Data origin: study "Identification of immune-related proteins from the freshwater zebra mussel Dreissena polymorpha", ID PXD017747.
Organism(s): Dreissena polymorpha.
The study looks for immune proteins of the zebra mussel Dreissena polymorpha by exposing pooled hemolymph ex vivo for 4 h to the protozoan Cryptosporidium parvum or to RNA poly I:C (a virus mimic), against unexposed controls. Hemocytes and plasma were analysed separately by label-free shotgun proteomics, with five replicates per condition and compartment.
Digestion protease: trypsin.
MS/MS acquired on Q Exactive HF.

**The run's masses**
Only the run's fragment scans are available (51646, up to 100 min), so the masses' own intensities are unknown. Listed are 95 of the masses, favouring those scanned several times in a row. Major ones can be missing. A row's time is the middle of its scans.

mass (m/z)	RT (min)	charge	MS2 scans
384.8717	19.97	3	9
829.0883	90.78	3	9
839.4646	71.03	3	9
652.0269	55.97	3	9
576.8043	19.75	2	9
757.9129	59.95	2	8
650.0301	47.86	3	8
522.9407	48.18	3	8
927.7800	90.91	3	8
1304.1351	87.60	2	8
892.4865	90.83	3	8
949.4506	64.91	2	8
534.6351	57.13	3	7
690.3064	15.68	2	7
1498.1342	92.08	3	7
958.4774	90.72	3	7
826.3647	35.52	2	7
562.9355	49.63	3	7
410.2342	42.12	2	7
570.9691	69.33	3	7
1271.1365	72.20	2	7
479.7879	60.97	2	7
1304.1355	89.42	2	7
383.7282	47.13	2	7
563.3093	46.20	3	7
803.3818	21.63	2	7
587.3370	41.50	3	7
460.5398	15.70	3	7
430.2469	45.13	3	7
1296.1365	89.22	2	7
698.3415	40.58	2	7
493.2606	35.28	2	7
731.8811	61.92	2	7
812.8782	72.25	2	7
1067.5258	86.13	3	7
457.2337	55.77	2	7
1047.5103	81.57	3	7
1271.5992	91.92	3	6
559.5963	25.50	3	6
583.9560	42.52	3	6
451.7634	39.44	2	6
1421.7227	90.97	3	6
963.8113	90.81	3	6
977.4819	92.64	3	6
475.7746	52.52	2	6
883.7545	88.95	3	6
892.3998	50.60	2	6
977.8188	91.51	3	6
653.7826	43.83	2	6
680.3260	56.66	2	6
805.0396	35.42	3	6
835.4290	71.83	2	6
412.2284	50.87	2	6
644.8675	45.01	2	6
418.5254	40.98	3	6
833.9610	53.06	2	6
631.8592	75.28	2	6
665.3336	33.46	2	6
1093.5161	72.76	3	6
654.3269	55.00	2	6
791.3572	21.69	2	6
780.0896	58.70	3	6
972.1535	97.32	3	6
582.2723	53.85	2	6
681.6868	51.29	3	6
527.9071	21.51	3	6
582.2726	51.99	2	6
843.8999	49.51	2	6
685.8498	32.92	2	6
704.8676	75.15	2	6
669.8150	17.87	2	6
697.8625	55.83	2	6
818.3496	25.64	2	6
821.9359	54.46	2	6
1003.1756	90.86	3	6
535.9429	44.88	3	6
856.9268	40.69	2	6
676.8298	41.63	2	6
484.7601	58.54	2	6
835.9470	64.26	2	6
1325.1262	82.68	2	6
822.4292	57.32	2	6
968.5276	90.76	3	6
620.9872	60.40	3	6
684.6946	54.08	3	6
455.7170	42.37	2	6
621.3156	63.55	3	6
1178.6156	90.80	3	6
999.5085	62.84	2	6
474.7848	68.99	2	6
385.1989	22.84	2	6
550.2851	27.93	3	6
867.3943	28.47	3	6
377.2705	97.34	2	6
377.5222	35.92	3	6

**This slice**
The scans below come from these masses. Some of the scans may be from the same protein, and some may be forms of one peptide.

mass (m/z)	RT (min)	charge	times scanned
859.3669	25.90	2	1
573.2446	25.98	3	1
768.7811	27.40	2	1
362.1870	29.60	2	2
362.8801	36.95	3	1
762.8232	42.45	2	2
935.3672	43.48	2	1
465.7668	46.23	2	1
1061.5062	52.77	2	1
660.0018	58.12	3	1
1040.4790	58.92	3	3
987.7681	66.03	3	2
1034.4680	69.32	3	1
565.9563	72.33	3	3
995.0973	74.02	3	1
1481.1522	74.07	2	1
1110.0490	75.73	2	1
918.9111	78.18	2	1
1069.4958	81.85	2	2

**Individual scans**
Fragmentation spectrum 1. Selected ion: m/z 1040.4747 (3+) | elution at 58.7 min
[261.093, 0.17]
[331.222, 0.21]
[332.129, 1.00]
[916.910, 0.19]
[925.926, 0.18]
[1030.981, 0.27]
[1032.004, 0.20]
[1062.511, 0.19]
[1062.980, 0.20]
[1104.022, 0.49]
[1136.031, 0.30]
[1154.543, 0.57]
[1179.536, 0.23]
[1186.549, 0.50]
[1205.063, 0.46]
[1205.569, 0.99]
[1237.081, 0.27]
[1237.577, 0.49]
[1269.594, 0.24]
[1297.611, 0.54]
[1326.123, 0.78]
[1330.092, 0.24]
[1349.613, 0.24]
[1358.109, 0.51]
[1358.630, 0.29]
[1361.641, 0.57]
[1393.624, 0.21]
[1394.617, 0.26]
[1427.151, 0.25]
Annotation: 331.222 = y2 +RR | 925.926 = y16++ | 1136.031 = y19++ +FC[Carbamidomethyl]L | 1186.549 = y20++ +T | 1237.081 = y21++ +T | 1358.109 = y24++ +GGQ | 1393.624 = y25++ +A | 332.129 = b3 +AME | 916.910 = y16-H2O++ | 1104.022 = y19-CH4SO++ | 1154.543 = y20-CH4SO++ | 1326.123 = y24-CH4SO++ | 1349.613 = y24-NH3++ | 1361.641 = y25-CH4SO++ | 1237.577 = y21++ M+1
Putative peptide: AMEAGGQTTFC[Carbamidomethyl]LQM[Oxidation]ENMASQASPSIERR at M+2
Probability correct: 0.50
Competing matches: AMEAGGQTTFC[Carbamidomethyl]LQMENM[Oxidation]ASQASPSIERR at M+2 (0.40)
The fragments leave the site open.
Source protein: Uncharacterized protein (DPMN_108185, A0A9D4K8L4)

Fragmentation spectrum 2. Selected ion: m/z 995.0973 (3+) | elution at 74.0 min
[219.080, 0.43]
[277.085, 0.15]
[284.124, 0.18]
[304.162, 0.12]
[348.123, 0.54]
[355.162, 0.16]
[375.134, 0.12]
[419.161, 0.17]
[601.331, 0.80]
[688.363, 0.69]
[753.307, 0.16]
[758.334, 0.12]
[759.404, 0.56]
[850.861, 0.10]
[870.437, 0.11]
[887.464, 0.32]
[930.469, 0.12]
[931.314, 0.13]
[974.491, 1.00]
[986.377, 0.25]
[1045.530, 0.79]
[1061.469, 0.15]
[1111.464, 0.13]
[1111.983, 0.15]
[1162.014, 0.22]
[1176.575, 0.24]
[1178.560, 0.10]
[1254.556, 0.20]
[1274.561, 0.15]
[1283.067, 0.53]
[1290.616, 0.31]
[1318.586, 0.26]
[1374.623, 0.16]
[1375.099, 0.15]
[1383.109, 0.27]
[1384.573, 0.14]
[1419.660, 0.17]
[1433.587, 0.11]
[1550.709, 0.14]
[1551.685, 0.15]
Annotation: none
Putative peptide: no reliable match

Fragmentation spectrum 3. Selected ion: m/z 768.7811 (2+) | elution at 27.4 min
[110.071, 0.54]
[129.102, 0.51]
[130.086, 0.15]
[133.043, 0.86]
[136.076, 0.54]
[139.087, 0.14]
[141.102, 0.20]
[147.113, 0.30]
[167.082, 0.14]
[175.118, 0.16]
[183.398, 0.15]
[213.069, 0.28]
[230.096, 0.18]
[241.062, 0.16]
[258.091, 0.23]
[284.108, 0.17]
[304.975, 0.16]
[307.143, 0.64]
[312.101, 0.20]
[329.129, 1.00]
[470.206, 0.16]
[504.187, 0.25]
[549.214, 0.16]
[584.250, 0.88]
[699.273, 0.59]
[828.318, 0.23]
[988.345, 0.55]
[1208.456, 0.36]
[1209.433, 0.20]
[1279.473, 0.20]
Annotation: 147.113 = y1 +K | 307.143 = y2 +C[Carbamidomethyl] | 470.206 = y3 +Y | 584.250 = y5 +GG | 699.273 = y6 +N[Deamidated] | 828.318 = y7 +E | 988.345 = y8 +C[Carbamidomethyl] | 1279.473 = y11 +AGY | 258.091 = b2 +C[Carbamidomethyl]P | 329.129 = b3 +A | 549.214 = b5 +GY | 129.102 = y1-H2O | 130.086 = y1-NH3 | 133.043 = a1 | 230.096 = a2 | 136.076 = imm Y
Putative peptide: C[Carbamidomethyl]PAGYC[Carbamidomethyl]EN[Deamidated]GGYC[Carbamidomethyl]K
Probability correct: 0.99
Source protein: Uncharacterized protein (DPMN_152533, A0A9D4FJQ2)

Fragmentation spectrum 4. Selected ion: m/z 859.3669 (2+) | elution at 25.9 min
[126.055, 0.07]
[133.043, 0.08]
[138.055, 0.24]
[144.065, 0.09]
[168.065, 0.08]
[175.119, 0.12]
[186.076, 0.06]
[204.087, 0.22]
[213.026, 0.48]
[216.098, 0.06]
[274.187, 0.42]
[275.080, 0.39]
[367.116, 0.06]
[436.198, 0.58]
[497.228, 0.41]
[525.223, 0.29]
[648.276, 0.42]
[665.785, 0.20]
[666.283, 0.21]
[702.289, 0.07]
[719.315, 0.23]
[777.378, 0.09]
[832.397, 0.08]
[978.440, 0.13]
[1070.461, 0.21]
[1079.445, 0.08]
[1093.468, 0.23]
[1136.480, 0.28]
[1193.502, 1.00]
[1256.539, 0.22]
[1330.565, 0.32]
Annotation: 175.119 = y1 +R | 436.198 = y3 +TC[Carbamidomethyl] | 648.276 = y5 +PD | 719.315 = y6 +A | 832.397 = y7 +I | 1136.480 = y10 +GSC[Carbamidomethyl] | 1193.502 = y11 +G | 1330.565 = y12 +H | 665.785 = y12++ | 275.080 = b3 +GGC[Carbamidomethyl] | 525.223 = b5 +LH | 702.289 = y6-NH3 | 497.228 = a5 | 133.043 = imm C(cam) | 666.283 = y12++ M+1
Putative peptide: GGC[Carbamidomethyl]LHGGSC[Carbamidomethyl]IAPDTC[Carbamidomethyl]R
Probability correct: 0.99
Source protein: Uncharacterized protein (DPMN_152533, A0A9D4FJQ2)

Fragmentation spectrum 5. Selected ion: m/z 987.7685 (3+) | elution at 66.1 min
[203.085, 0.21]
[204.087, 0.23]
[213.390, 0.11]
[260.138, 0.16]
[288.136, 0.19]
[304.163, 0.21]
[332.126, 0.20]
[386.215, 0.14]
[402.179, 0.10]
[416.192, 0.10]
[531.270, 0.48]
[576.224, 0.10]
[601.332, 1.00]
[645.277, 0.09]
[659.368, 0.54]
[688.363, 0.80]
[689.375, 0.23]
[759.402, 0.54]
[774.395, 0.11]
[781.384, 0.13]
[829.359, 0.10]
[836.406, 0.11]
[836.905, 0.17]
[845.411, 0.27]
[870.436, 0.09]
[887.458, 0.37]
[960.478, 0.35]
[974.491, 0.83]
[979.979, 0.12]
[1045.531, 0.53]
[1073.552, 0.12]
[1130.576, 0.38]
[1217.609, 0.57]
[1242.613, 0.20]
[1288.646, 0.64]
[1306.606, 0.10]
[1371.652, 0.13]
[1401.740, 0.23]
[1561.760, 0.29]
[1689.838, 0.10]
Annotation: 304.163 = y2 +ER | 601.332 = y5 +PSI | 688.363 = y6 +S | 759.402 = y7 +A | 887.458 = y8 +Q | 974.491 = y9 +S | 1045.531 = y10 +A | 1306.606 = y12 +NM[Oxidation] | 203.085 = b2 +AM | 332.126 = b3 +E | 870.436 = y8-NH3 | 1242.613 = y12-CH4SO | 1371.652 = y13-CH4SO | 829.359 = b9-H2O | 402.179 = int(C[Carbamidomethyl]LQ)
Putative peptide: AMEAGGQTTFC[Carbamidomethyl]LQMENM[Oxidation]ASQASPSIER
Probability correct: 0.80
Competing matches: AMEAGGQTTFC[Carbamidomethyl]LQM[Oxidation]ENMASQASPSIER (0.10)
The fragments leave the site open.
Source protein: Uncharacterized protein (DPMN_108185, A0A9D4K8L4)

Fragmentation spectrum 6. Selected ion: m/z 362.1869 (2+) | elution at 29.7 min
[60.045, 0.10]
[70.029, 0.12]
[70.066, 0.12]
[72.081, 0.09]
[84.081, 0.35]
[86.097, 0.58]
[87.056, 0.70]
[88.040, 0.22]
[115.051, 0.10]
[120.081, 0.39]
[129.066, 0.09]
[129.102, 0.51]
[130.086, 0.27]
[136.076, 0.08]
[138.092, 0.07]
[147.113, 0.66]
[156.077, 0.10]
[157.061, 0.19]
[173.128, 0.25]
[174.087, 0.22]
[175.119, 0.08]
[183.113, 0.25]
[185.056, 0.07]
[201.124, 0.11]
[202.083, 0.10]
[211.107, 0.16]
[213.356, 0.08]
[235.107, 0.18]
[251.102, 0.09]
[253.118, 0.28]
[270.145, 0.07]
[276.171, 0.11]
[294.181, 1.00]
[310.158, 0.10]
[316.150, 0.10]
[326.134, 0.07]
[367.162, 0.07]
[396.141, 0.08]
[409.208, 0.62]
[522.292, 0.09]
Annotation: 147.113 = y1 +K | 294.181 = y2 +F | 409.208 = y3 +D | 522.292 = y4 +I | 202.083 = b3 +SGG | 129.102 = y1-H2O | 130.086 = y1-NH3 | 276.171 = y2-H2O | 310.158 = y6-NH3++ | 60.045 = a1 | 174.087 = a3 | 87.056 = int(GG-CO) | 115.051 = int(GG) | 84.081 = imm K-NH3 | 86.097 = imm L/I | 88.040 = imm D | 120.081 = imm F
Putative peptide: SGGIDFK
Probability correct: 0.70
Competing matches: something unlisted (0.30)
Source protein: EF-hand domain-containing protein (DPMN_025111, A0A9D4LNQ3), if the peptide is right

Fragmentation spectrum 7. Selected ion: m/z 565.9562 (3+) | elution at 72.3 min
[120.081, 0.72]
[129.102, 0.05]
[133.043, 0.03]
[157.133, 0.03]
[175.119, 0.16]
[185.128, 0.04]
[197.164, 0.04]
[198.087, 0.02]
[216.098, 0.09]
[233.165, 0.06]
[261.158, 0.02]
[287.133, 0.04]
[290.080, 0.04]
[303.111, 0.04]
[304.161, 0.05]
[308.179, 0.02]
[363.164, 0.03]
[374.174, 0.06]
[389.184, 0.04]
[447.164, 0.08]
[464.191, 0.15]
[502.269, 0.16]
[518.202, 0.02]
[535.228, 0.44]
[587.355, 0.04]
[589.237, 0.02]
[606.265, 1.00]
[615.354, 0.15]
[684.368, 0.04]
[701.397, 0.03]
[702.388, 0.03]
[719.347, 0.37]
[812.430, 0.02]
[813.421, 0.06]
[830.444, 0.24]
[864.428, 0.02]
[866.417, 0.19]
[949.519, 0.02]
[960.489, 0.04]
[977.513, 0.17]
Annotation: 175.119 = y1 +R | 304.161 = y2 +E | 464.191 = y3 +C[Carbamidomethyl] | 535.228 = y4 +A | 606.265 = y5 +A | 719.347 = y6 +L | 866.417 = y7 +F | 389.184 = b3 +KME | 502.269 = b4 +L | 615.354 = b5 +I | 308.179 = b5++ | 702.388 = b6 +S | 830.444 = b7 +Q | 977.513 = b8 +F | 287.133 = y2-NH3 | 447.164 = y3-NH3 | 518.202 = y4-NH3 | 589.237 = y5-NH3 | 684.368 = b6-H2O | 812.430 = b7-H2O | 813.421 = b7-NH3 | 960.489 = b8-NH3 | 587.355 = a5 | 949.519 = a8 | 157.133 = int(LA-CO) | 185.128 = int(LA) | 198.087 = int(SQ-H2O) | 216.098 = int(SQ) | 233.165 = int(FL-CO) | 261.158 = int(FL) | 290.080 = int(C[Carbamidomethyl]E) | 303.111 = int(AAC[Carbamidomethyl]) | 363.164 = int(SQF) | 374.174 = int(MEL) | 120.081 = imm F | 133.043 = imm C(cam)
Putative peptide: KMELISQFLAAC[Carbamidomethyl]ER
Probability correct: 0.99
Source protein: Transgelin (DPMN_050046, A0A9D4CG07)

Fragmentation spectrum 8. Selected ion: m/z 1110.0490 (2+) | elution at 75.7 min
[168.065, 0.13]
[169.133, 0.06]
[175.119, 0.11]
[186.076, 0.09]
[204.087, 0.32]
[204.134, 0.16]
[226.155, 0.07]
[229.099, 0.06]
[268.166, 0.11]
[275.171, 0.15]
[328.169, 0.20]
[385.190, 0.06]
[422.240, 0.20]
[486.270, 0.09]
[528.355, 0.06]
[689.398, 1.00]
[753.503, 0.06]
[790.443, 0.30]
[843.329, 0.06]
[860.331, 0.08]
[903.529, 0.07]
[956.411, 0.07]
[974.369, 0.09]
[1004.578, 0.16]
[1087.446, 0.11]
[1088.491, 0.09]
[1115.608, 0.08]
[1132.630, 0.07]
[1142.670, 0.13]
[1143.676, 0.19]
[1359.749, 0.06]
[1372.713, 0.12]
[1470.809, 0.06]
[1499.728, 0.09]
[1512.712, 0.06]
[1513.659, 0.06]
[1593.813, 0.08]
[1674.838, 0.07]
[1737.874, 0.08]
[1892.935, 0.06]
Annotation: 204.134 = y2 +GK | 275.171 = y3 +A | 422.240 = y4 +F | 689.398 = y7 +PGL | 790.443 = y8 +T | 903.529 = y9 +L | 1004.578 = y10 +T | 1132.630 = y11 +Q | 1359.749 = y13 +NI | 229.099 = b2 +MP | 328.169 = b3 +V | 385.190 = b4 +G | 860.331 = b8 | 974.369 = b9 +N | 1087.446 = b10 +I | 1115.608 = y11-NH3 | 1470.809 = y14-H2O | 1513.659 = b14-NH3 | 268.166 = int(PGL) | 486.270 = int(PGLFA)
Putative peptide: MPVGC[Carbamidomethyl]GEQ[Deamidated]NIQTLTPGLFAGK
Probability correct: 0.85
Competing matches: MPVGC[Carbamidomethyl]GEQN[Deamidated]IQTLTPGLFAGK (0.05)
The fragments leave the site open.
Source protein: Alpha-macroglobulin-like TED domain-containing protein (DPMN_178347, A0A9D4IMI4)

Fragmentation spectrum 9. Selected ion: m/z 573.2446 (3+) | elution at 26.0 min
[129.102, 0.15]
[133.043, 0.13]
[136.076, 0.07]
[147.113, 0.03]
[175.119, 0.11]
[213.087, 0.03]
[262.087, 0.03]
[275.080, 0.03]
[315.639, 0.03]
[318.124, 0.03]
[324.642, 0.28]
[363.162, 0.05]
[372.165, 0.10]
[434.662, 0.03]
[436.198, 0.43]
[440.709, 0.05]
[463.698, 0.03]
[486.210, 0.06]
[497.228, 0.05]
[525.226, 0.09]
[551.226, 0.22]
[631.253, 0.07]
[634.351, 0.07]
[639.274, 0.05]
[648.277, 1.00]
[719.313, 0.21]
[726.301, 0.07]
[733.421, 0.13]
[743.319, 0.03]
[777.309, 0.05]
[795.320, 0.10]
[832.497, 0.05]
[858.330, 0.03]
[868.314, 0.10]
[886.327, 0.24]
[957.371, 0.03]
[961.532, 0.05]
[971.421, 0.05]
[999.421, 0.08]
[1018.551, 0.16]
The same neutral mass as scan 4, at another charge and at about the same time. Shared peaks include that scan's b3, b5, y1, y3, y5 and y6.
Annotation: 175.119 = y1 +R | 436.198 = y3 +TC[Carbamidomethyl] | 551.226 = y4 +D | 648.277 = y5 +P | 324.642 = y5++ | 719.313 = y6 +A | 275.080 = b3 +GGC[Carbamidomethyl] | 525.226 = b5 +LH | 639.274 = b7 +GG | 726.301 = b8 +S | 886.327 = b9 +C[Carbamidomethyl] | 999.421 = b10 +I | 318.124 = y2-NH3 | 631.253 = y5-NH3 | 315.639 = y5-H2O++ | 868.314 = b9-H2O | 434.662 = b9-H2O++ | 497.228 = a5 | 858.330 = a9 | 971.421 = a10 | 213.087 = int(PD) | 262.087 = int(TC[Carbamidomethyl]) | 133.043 = imm C(cam)
Putative peptide: GGC[Carbamidomethyl]LHGGSC[Carbamidomethyl]IAPDTC[Carbamidomethyl]R
Probability correct: 0.99
Source protein: Uncharacterized protein (DPMN_152533, A0A9D4FJQ2)

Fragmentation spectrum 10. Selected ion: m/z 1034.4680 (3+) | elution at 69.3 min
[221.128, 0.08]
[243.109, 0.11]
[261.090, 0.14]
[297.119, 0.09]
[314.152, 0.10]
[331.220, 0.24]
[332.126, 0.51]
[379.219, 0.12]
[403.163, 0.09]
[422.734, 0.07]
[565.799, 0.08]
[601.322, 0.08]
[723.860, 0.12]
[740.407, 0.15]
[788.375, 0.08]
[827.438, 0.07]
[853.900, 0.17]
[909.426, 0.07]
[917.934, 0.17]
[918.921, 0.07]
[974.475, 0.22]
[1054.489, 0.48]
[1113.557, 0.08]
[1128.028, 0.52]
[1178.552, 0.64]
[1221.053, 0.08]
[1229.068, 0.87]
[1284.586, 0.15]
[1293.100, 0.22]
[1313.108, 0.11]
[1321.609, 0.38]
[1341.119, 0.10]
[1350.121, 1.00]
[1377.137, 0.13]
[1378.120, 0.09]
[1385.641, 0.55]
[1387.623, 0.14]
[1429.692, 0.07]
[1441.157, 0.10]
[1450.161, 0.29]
Annotation: 331.220 = y2 +RR | 379.219 = y6++ | 422.734 = y7++ +S | 565.799 = y10++ +SQA | 601.322 = y11++ +A | 723.860 = y13++ +NM | 788.375 = y14++ +E | 853.900 = y15++ +M | 917.934 = y16++ +Q | 974.475 = y17++ +L | 1054.489 = y18++ +C[Carbamidomethyl] | 1128.028 = y19++ +F | 1178.552 = y20++ +T | 1229.068 = y21++ +T | 1293.100 = y22++ +Q | 1321.609 = y23++ +G | 1350.121 = y24++ +G | 1385.641 = y25++ +A | 1450.161 = y26++ +E | 332.126 = b3 +AME | 403.163 = b4 +A | 740.407 = y6-NH3 | 827.438 = y7-NH3 | 1113.557 = y10-NH3 | 1429.692 = y13-NH3 | 909.426 = y16-NH3++ | 1284.586 = y22-NH3++ | 1313.108 = y23-NH3++ | 1341.119 = y24-H2O++ | 1377.137 = y25-NH3++ | 1441.157 = y26-H2O++ | 243.109 = int(GGQ) | 261.090 = int(ME)
Putative peptide: AMEAGGQTTFC[Carbamidomethyl]LQMENMASQASPSIERR
Probability correct: 0.99
Source protein: Uncharacterized protein (DPMN_108185, A0A9D4K8L4)

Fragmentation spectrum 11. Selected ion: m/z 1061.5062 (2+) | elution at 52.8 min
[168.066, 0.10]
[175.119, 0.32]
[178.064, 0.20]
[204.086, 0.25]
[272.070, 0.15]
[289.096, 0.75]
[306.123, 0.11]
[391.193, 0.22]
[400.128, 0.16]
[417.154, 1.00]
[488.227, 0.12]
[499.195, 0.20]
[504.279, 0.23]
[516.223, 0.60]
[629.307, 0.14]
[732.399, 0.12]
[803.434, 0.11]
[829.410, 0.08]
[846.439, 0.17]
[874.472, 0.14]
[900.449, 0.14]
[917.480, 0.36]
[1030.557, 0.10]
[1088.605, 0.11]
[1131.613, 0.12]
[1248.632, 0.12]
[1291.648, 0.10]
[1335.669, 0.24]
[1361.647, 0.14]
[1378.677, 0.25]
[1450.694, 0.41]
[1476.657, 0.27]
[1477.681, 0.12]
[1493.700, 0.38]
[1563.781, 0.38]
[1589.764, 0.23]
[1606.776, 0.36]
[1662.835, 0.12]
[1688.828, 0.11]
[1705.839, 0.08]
Annotation: 175.119 = y1 +R | 391.193 = y3 +TD | 504.279 = y4 +I | 732.399 = y6 +GK[Carbamyl] | 846.439 = y7 +N | 917.480 = y8 +A | 1030.557 = y9 +I | 1131.613 = y10 +T | 1291.648 = y11 +C[Carbamidomethyl] | 1378.677 = y12 +S | 1493.700 = y13 +D | 1606.776 = y14 +I | 1705.839 = y15 +V | 289.096 = b2 +C[Carbamidomethyl]Q | 417.154 = b3 +Q | 516.223 = b4 +V | 629.307 = b5 +I | 829.410 = y7-NH3 | 900.449 = y8-NH3 | 1361.647 = y12-NH3 | 1476.657 = y13-NH3 | 1589.764 = y14-NH3 | 1688.828 = y15-NH3 | 272.070 = b2-NH3 | 400.128 = b3-NH3 | 499.195 = b4-NH3 | 488.227 = a4
Putative peptide: C[Carbamidomethyl]QQVIDSC[Carbamidomethyl]TIANGK[Carbamyl]ITDR
Probability correct: 0.90
Source protein: Uncharacterized protein (DPMN_152533, A0A9D4FJQ2)

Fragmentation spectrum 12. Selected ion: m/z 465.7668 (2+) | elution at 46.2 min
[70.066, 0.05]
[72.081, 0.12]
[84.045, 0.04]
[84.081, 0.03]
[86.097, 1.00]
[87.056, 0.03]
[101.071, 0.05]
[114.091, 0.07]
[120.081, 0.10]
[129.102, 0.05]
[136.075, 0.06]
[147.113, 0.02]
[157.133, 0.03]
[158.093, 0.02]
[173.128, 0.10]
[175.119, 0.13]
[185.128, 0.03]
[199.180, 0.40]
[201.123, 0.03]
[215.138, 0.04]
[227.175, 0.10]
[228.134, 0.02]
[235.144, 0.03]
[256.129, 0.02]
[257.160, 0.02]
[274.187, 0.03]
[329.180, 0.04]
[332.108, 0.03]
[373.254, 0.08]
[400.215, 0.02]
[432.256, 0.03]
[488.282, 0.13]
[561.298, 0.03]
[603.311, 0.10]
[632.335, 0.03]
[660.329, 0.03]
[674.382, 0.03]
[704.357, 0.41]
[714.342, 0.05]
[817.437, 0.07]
Annotation: 175.119 = y1 +R | 274.187 = y2 +V | 373.254 = y3 +V | 488.282 = y4 +D | 603.311 = y5 +D | 704.357 = y6 +T | 817.437 = y7 +L | 227.175 = b2 +LL | 158.093 = y1-NH3 | 257.160 = y2-NH3 | 400.215 = y7-H2O++ | 199.180 = a2 | 215.138 = int(LT) | 332.108 = int(TDD) | 72.081 = imm V | 86.097 = imm L/I
Putative peptide: LLTDDVVR
Probability correct: 0.99
Source protein: Uncharacterized protein (DPMN_045065, A0A9D4I114)

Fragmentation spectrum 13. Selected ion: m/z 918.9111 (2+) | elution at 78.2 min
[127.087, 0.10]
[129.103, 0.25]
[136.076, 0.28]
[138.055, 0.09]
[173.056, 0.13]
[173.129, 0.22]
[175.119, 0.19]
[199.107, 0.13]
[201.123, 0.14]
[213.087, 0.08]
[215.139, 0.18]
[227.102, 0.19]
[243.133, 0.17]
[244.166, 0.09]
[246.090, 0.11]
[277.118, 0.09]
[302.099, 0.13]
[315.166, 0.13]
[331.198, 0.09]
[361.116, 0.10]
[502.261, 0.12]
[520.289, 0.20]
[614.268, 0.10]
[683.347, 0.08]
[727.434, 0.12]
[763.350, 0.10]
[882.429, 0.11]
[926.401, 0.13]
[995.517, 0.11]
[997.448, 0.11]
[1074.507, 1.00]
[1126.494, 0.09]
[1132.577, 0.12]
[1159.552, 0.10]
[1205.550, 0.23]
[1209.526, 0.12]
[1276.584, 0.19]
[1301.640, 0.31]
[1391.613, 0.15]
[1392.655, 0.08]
Annotation: 175.119 = y1 +R | 520.289 = y4 +PFT | 683.347 = y5 +Y | 1074.507 = y8 +PMY | 1205.550 = y9 +M | 1276.584 = y10 +A | 1391.613 = y11 +D | 201.123 = b2 +TV | 315.166 = b3 +N | 173.129 = a2 | 246.090 = int(NM) | 361.116 = int(NMD) | 136.076 = imm Y
Putative peptide: TVNMDAMPMYYPFTR
Probability correct: 0.99
Source protein: Uncharacterized protein (DPMN_045065, A0A9D4I114)

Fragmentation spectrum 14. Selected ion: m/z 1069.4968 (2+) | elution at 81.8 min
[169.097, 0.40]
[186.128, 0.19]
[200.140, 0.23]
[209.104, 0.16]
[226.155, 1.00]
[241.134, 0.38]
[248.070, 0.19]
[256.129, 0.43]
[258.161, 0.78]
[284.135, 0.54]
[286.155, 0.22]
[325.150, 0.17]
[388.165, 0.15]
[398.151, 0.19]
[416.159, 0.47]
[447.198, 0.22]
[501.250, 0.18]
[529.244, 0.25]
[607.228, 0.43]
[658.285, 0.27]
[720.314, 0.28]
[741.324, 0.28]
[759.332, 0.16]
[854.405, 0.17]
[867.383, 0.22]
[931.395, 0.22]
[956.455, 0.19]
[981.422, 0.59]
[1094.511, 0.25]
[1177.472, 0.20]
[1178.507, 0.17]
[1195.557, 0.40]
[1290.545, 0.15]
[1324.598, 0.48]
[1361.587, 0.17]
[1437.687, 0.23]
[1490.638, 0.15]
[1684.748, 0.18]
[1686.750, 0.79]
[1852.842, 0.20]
Annotation: 284.135 = y3 +HAG | 447.198 = y4 +Y | 607.228 = y5 +C[Carbamidomethyl] | 720.314 = y6 +L | 867.383 = y7 +F | 981.422 = y8 +N | 1094.511 = y9 +I | 1195.557 = y10 +T | 1324.598 = y11 +E | 1437.687 = y12 +I | 1684.748 = y14 +SC[Carbamidomethyl] | 1852.842 = y16 +PA | 286.155 = b2 +WV | 258.161 = a2 | 169.097 = int(PA) | 209.104 = int(HA) | 248.070 = int(SC[Carbamidomethyl]) | 256.129 = int(PAS) | 416.159 = int(PASC[Carbamidomethyl]) | 529.244 = int(PASC[Carbamidomethyl]I) | 658.285 = int(PASC[Carbamidomethyl]IE)
Putative peptide: WVPASC[Carbamidomethyl]IETINFLC[Carbamidomethyl]YHAG
Probability correct: 0.99
Source protein: C-type lectin domain-containing protein (DPMN_099175, A0A9D4R7F3)

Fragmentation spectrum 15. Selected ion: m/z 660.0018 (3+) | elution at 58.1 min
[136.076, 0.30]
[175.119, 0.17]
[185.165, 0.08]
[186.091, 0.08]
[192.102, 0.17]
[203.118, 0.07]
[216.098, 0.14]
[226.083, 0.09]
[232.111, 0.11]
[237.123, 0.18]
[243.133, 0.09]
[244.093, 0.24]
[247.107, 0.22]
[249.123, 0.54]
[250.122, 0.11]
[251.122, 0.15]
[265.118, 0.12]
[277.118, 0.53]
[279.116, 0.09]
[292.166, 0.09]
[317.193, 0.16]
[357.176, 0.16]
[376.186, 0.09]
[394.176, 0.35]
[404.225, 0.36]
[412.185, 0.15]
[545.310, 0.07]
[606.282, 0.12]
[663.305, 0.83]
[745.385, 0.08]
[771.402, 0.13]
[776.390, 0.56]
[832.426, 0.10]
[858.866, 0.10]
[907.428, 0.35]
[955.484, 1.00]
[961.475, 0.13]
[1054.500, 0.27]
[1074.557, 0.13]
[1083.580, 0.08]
Annotation: 175.119 = y1 +R | 317.193 = y3 +AA | 545.310 = y5 +LD | 771.402 = y7 +PE | 955.484 = y9 +PS | 1083.580 = y10 +K | 277.118 = b2 +FE | 376.186 = b3 +V | 249.123 = a2 | 357.176 = int(LEN) | 136.076 = imm Y
Putative peptide: FEVLENYKPSPELDAAR
Probability correct: 0.99
Source protein: NTR domain-containing protein (DPMN_133450, A0A9D4FX10)
Probable second peptide in the scan: YTFMIGSDGATR [z=2] - 265.118 = b2 | 404.225 = y4 | 412.185 = b3 | 606.282 = y6 | 663.305 = y7 | 776.390 = y8 | 907.428 = y9 | 1054.500 = y10

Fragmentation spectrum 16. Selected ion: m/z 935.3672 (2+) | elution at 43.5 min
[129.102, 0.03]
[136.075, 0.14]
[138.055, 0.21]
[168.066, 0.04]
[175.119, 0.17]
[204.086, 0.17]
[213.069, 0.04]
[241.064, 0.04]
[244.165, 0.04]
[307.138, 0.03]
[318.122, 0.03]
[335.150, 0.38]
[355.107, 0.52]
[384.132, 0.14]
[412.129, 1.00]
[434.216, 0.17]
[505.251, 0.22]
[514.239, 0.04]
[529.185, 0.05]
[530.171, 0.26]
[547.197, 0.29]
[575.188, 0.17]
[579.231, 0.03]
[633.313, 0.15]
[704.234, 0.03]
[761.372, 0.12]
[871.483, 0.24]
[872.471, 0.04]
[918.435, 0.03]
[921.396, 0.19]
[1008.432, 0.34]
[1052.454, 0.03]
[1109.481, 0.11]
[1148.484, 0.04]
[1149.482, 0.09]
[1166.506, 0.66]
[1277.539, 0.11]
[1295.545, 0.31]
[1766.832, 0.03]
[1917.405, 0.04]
Annotation: 175.119 = y1 +R | 335.150 = y2 +C[Carbamidomethyl] | 434.216 = y3 +V | 505.251 = y4 +A | 633.313 = y5 +Q | 761.372 = y6 +Q | 921.396 = y7 +C[Carbamidomethyl] | 1008.432 = y8 +S | 1109.481 = y9 +T | 1166.506 = y10 +G | 1295.545 = y11 +E | 241.064 = b2 +C[Pyro-carbamidomethyl]P | 355.107 = b3 +N | 412.129 = b4 +G | 575.188 = b5 +Y | 704.234 = b6 +E | 318.122 = y2-NH3 | 1148.484 = y10-H2O | 1149.482 = y10-NH3 | 1277.539 = y11-H2O | 213.069 = a2 | 384.132 = a4 | 547.197 = a5 | 136.075 = imm Y
Putative peptide: C[Pyro-carbamidomethyl]PNGYEGTSC[Carbamidomethyl]QQAVC[Carbamidomethyl]R
Probability correct: 0.75
Competing matches: something unlisted (0.25)
Source protein: Uncharacterized protein (DPMN_152533, A0A9D4FJQ2), if the peptide is right

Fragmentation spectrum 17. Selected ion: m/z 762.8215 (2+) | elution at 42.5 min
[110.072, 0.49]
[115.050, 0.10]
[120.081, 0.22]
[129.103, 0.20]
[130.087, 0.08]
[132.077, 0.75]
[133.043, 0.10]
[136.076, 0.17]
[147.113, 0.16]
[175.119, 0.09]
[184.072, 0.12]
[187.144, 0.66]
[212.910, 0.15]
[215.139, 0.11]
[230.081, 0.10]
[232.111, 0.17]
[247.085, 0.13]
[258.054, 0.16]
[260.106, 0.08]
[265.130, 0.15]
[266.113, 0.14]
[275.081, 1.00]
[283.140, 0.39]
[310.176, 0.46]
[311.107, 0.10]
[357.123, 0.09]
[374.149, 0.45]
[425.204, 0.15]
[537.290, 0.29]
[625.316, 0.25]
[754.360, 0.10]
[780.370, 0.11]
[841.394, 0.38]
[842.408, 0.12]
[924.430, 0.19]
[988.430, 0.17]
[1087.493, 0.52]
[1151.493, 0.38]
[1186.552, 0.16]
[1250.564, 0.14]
Annotation: 147.113 = y1 +K | 310.176 = y2 +Y | 425.204 = y3 +D | 625.316 = y5 +SL | 754.360 = y6 +E | 841.394 = y7 +S | 988.430 = y8 +M[Oxidation] | 1151.493 = y9 +Y | 1250.564 = y10 +V | 275.081 = b2 +NC[Carbamidomethyl] | 374.149 = b3 +V | 129.103 = y1-H2O | 130.087 = y1-NH3 | 924.430 = y8-CH4SO | 1087.493 = y9-CH4SO | 258.054 = b2-NH3 | 357.123 = b3-NH3 | 247.085 = a2 | 232.111 = int(C[Carbamidomethyl]V-CO) | 260.106 = int(C[Carbamidomethyl]V) | 311.107 = int(YM[Oxidation]) | 133.043 = imm C(cam) | 136.076 = imm Y
Putative peptide: NC[Carbamidomethyl]VYM[Oxidation]SESLDYK
Probability correct: 0.99
Source protein: C-type lectin domain-containing protein (DPMN_099175, A0A9D4R7F3)

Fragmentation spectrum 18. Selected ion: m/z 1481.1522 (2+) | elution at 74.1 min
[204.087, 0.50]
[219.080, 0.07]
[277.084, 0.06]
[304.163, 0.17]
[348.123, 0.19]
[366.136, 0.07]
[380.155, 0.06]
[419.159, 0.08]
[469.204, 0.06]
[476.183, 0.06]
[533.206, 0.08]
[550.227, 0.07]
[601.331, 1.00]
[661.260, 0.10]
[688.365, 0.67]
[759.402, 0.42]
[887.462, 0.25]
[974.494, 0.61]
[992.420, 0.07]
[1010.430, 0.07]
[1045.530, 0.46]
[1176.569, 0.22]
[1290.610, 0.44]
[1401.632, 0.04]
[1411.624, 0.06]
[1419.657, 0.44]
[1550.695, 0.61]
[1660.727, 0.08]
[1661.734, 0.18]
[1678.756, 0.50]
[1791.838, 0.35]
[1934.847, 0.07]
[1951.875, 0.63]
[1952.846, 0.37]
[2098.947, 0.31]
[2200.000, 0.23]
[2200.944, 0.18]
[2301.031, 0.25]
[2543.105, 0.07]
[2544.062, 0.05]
Annotation: 304.163 = y2 +ER | 601.331 = y5 +PSI | 688.365 = y6 +S | 759.402 = y7 +A | 887.462 = y8 +Q | 974.494 = y9 +S | 1045.530 = y10 +A | 1176.569 = y11 +M | 1290.610 = y12 +N | 1419.657 = y13 +E | 1550.695 = y14 +M | 1678.756 = y15 +Q | 1791.838 = y16 +L | 1951.875 = y17 +C[Carbamidomethyl] | 2098.947 = y18 +F | 2200.000 = y19 +T | 2301.031 = y20 +T | 219.080 = b2 +AM[Oxidation] | 348.123 = b3 +E | 419.159 = b4 +A | 476.183 = b5 +G | 533.206 = b6 +G | 661.260 = b7 +Q | 1010.430 = b10 +TTF | 1401.632 = y13-H2O | 1660.727 = y15-H2O | 1661.734 = y15-NH3 | 1934.847 = y17-NH3 | 469.204 = b6-CH4SO | 992.420 = b10-H2O | 277.084 = int(M[Oxidation]E)
Putative peptide: AM[Oxidation]EAGGQTTFC[Carbamidomethyl]LQMENMASQASPSIER
Probability correct: 0.99
Source protein: Uncharacterized protein (DPMN_108185, A0A9D4K8L4)

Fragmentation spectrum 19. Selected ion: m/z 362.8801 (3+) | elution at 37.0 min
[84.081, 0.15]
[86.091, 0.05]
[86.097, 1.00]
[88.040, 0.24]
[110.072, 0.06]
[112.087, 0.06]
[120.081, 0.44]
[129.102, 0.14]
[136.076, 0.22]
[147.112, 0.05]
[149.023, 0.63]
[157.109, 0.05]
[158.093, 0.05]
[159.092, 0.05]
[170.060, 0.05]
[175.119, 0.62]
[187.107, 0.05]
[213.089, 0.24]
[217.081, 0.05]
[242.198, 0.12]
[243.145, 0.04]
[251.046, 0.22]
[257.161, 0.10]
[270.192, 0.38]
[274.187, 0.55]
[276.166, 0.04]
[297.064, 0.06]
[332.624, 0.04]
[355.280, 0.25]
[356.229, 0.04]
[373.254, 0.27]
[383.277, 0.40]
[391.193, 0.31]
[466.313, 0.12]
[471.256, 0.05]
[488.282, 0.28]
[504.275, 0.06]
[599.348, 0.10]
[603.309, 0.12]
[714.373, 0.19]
Against scan 12, the neutral mass is about 156.10 Da heavier. Shared peaks include scan 12's y1, y2, y3, y4 and y5. Moved by the same mass: scan 12's b2 to 383.277 (b3 here).
Annotation: 175.119 = y1 +R | 274.187 = y2 +V | 373.254 = y3 +V | 488.282 = y4 +D | 603.309 = y5 +D | 270.192 = b2 +RL | 383.277 = b3 +L | 599.348 = b5 +TD | 714.373 = b6 +D | 157.109 = y1-H2O | 158.093 = y1-NH3 | 257.161 = y2-NH3 | 356.229 = y3-NH3 | 471.256 = y4-NH3 | 466.313 = b4-H2O | 242.198 = a2 | 355.280 = a3 | 217.081 = int(TD) | 86.097 = imm L/I | 88.040 = imm D | 112.087 = imm R-NH3
Putative peptide: RLLTDDVVR
Probability correct: 0.99
Source protein: Uncharacterized protein (DPMN_045065, A0A9D4I114)

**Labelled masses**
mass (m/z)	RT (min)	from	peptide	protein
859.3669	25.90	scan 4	GGC[Carbamidomethyl]LHGGSC[Carbamidomethyl]IAPDTC[Carbamidomethyl]R	Uncharacterized protein (A0A9D4FJQ2)
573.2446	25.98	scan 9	GGC[Carbamidomethyl]LHGGSC[Carbamidomethyl]IAPDTC[Carbamidomethyl]R	Uncharacterized protein (A0A9D4FJQ2)
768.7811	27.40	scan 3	C[Carbamidomethyl]PAGYC[Carbamidomethyl]EN[Deamidated]GGYC[Carbamidomethyl]K	Uncharacterized protein (A0A9D4FJQ2)
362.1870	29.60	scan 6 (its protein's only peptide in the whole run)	SGGIDFK (uncertain)	EF-hand domain-containing protein (A0A9D4LNQ3), if the peptide is right (rests on one peptide)
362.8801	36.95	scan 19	RLLTDDVVR	Uncharacterized protein (A0A9D4I114)
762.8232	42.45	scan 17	NC[Carbamidomethyl]VYM[Oxidation]SESLDYK	C-type lectin domain-containing protein (A0A9D4R7F3)
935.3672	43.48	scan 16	C[Pyro-carbamidomethyl]PNGYEGTSC[Carbamidomethyl]QQAVC[Carbamidomethyl]R (uncertain)	Uncharacterized protein (A0A9D4FJQ2), if the peptide is right
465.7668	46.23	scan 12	LLTDDVVR	Uncharacterized protein (A0A9D4I114)
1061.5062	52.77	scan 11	C[Carbamidomethyl]QQVIDSC[Carbamidomethyl]TIANGK[Carbamyl]ITDR	Uncharacterized protein (A0A9D4FJQ2)
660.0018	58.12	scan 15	FEVLENYKPSPELDAAR	NTR domain-containing protein (A0A9D4FX10)
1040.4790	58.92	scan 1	AMEAGGQTTFC[Carbamidomethyl]LQM[Oxidation]ENMASQASPSIERR at M+2 (site uncertain)	Uncharacterized protein (A0A9D4K8L4)
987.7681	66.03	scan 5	AMEAGGQTTFC[Carbamidomethyl]LQMENM[Oxidation]ASQASPSIER (site uncertain)	Uncharacterized protein (A0A9D4K8L4)
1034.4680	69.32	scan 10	AMEAGGQTTFC[Carbamidomethyl]LQMENMASQASPSIERR	Uncharacterized protein (A0A9D4K8L4)
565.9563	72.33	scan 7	KMELISQFLAAC[Carbamidomethyl]ER	Transgelin (A0A9D4CG07)
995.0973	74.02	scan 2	not assigned	-
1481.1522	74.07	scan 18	AM[Oxidation]EAGGQTTFC[Carbamidomethyl]LQMENMASQASPSIER	Uncharacterized protein (A0A9D4K8L4)
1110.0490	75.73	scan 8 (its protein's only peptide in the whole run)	MPVGC[Carbamidomethyl]GEQ[Deamidated]NIQTLTPGLFAGK (site uncertain)	Alpha-macroglobulin-like TED domain-containing protein (A0A9D4IMI4) (rests on one peptide)
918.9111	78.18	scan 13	TVNMDAMPMYYPFTR	Uncharacterized protein (A0A9D4I114)
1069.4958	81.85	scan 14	WVPASC[Carbamidomethyl]IETINFLC[Carbamidomethyl]YHAG	C-type lectin domain-containing protein (A0A9D4R7F3)

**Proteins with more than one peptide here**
- Scans 1, 5, 10 and 18: 2 peptides of Uncharacterized protein (DPMN_108185, A0A9D4K8L4). These scans cover residues 4-31 of its 67 residues.
- Scans 3, 4, 9 and 11: 3 peptides of Uncharacterized protein (DPMN_152533, A0A9D4FJQ2). These scans cover residues 637-652, 694-711 and 850-862 of its 898 residues. Scan 16 may belong here too.
- Scans 12, 13 and 19: 3 peptides of Uncharacterized protein (DPMN_045065, A0A9D4I114). These scans cover residues 169-192 of its 223 residues.
- Scans 14 and 17: 2 peptides of C-type lectin domain-containing protein (DPMN_099175, A0A9D4R7F3). These scans cover residues 64-93 of its 93 residues.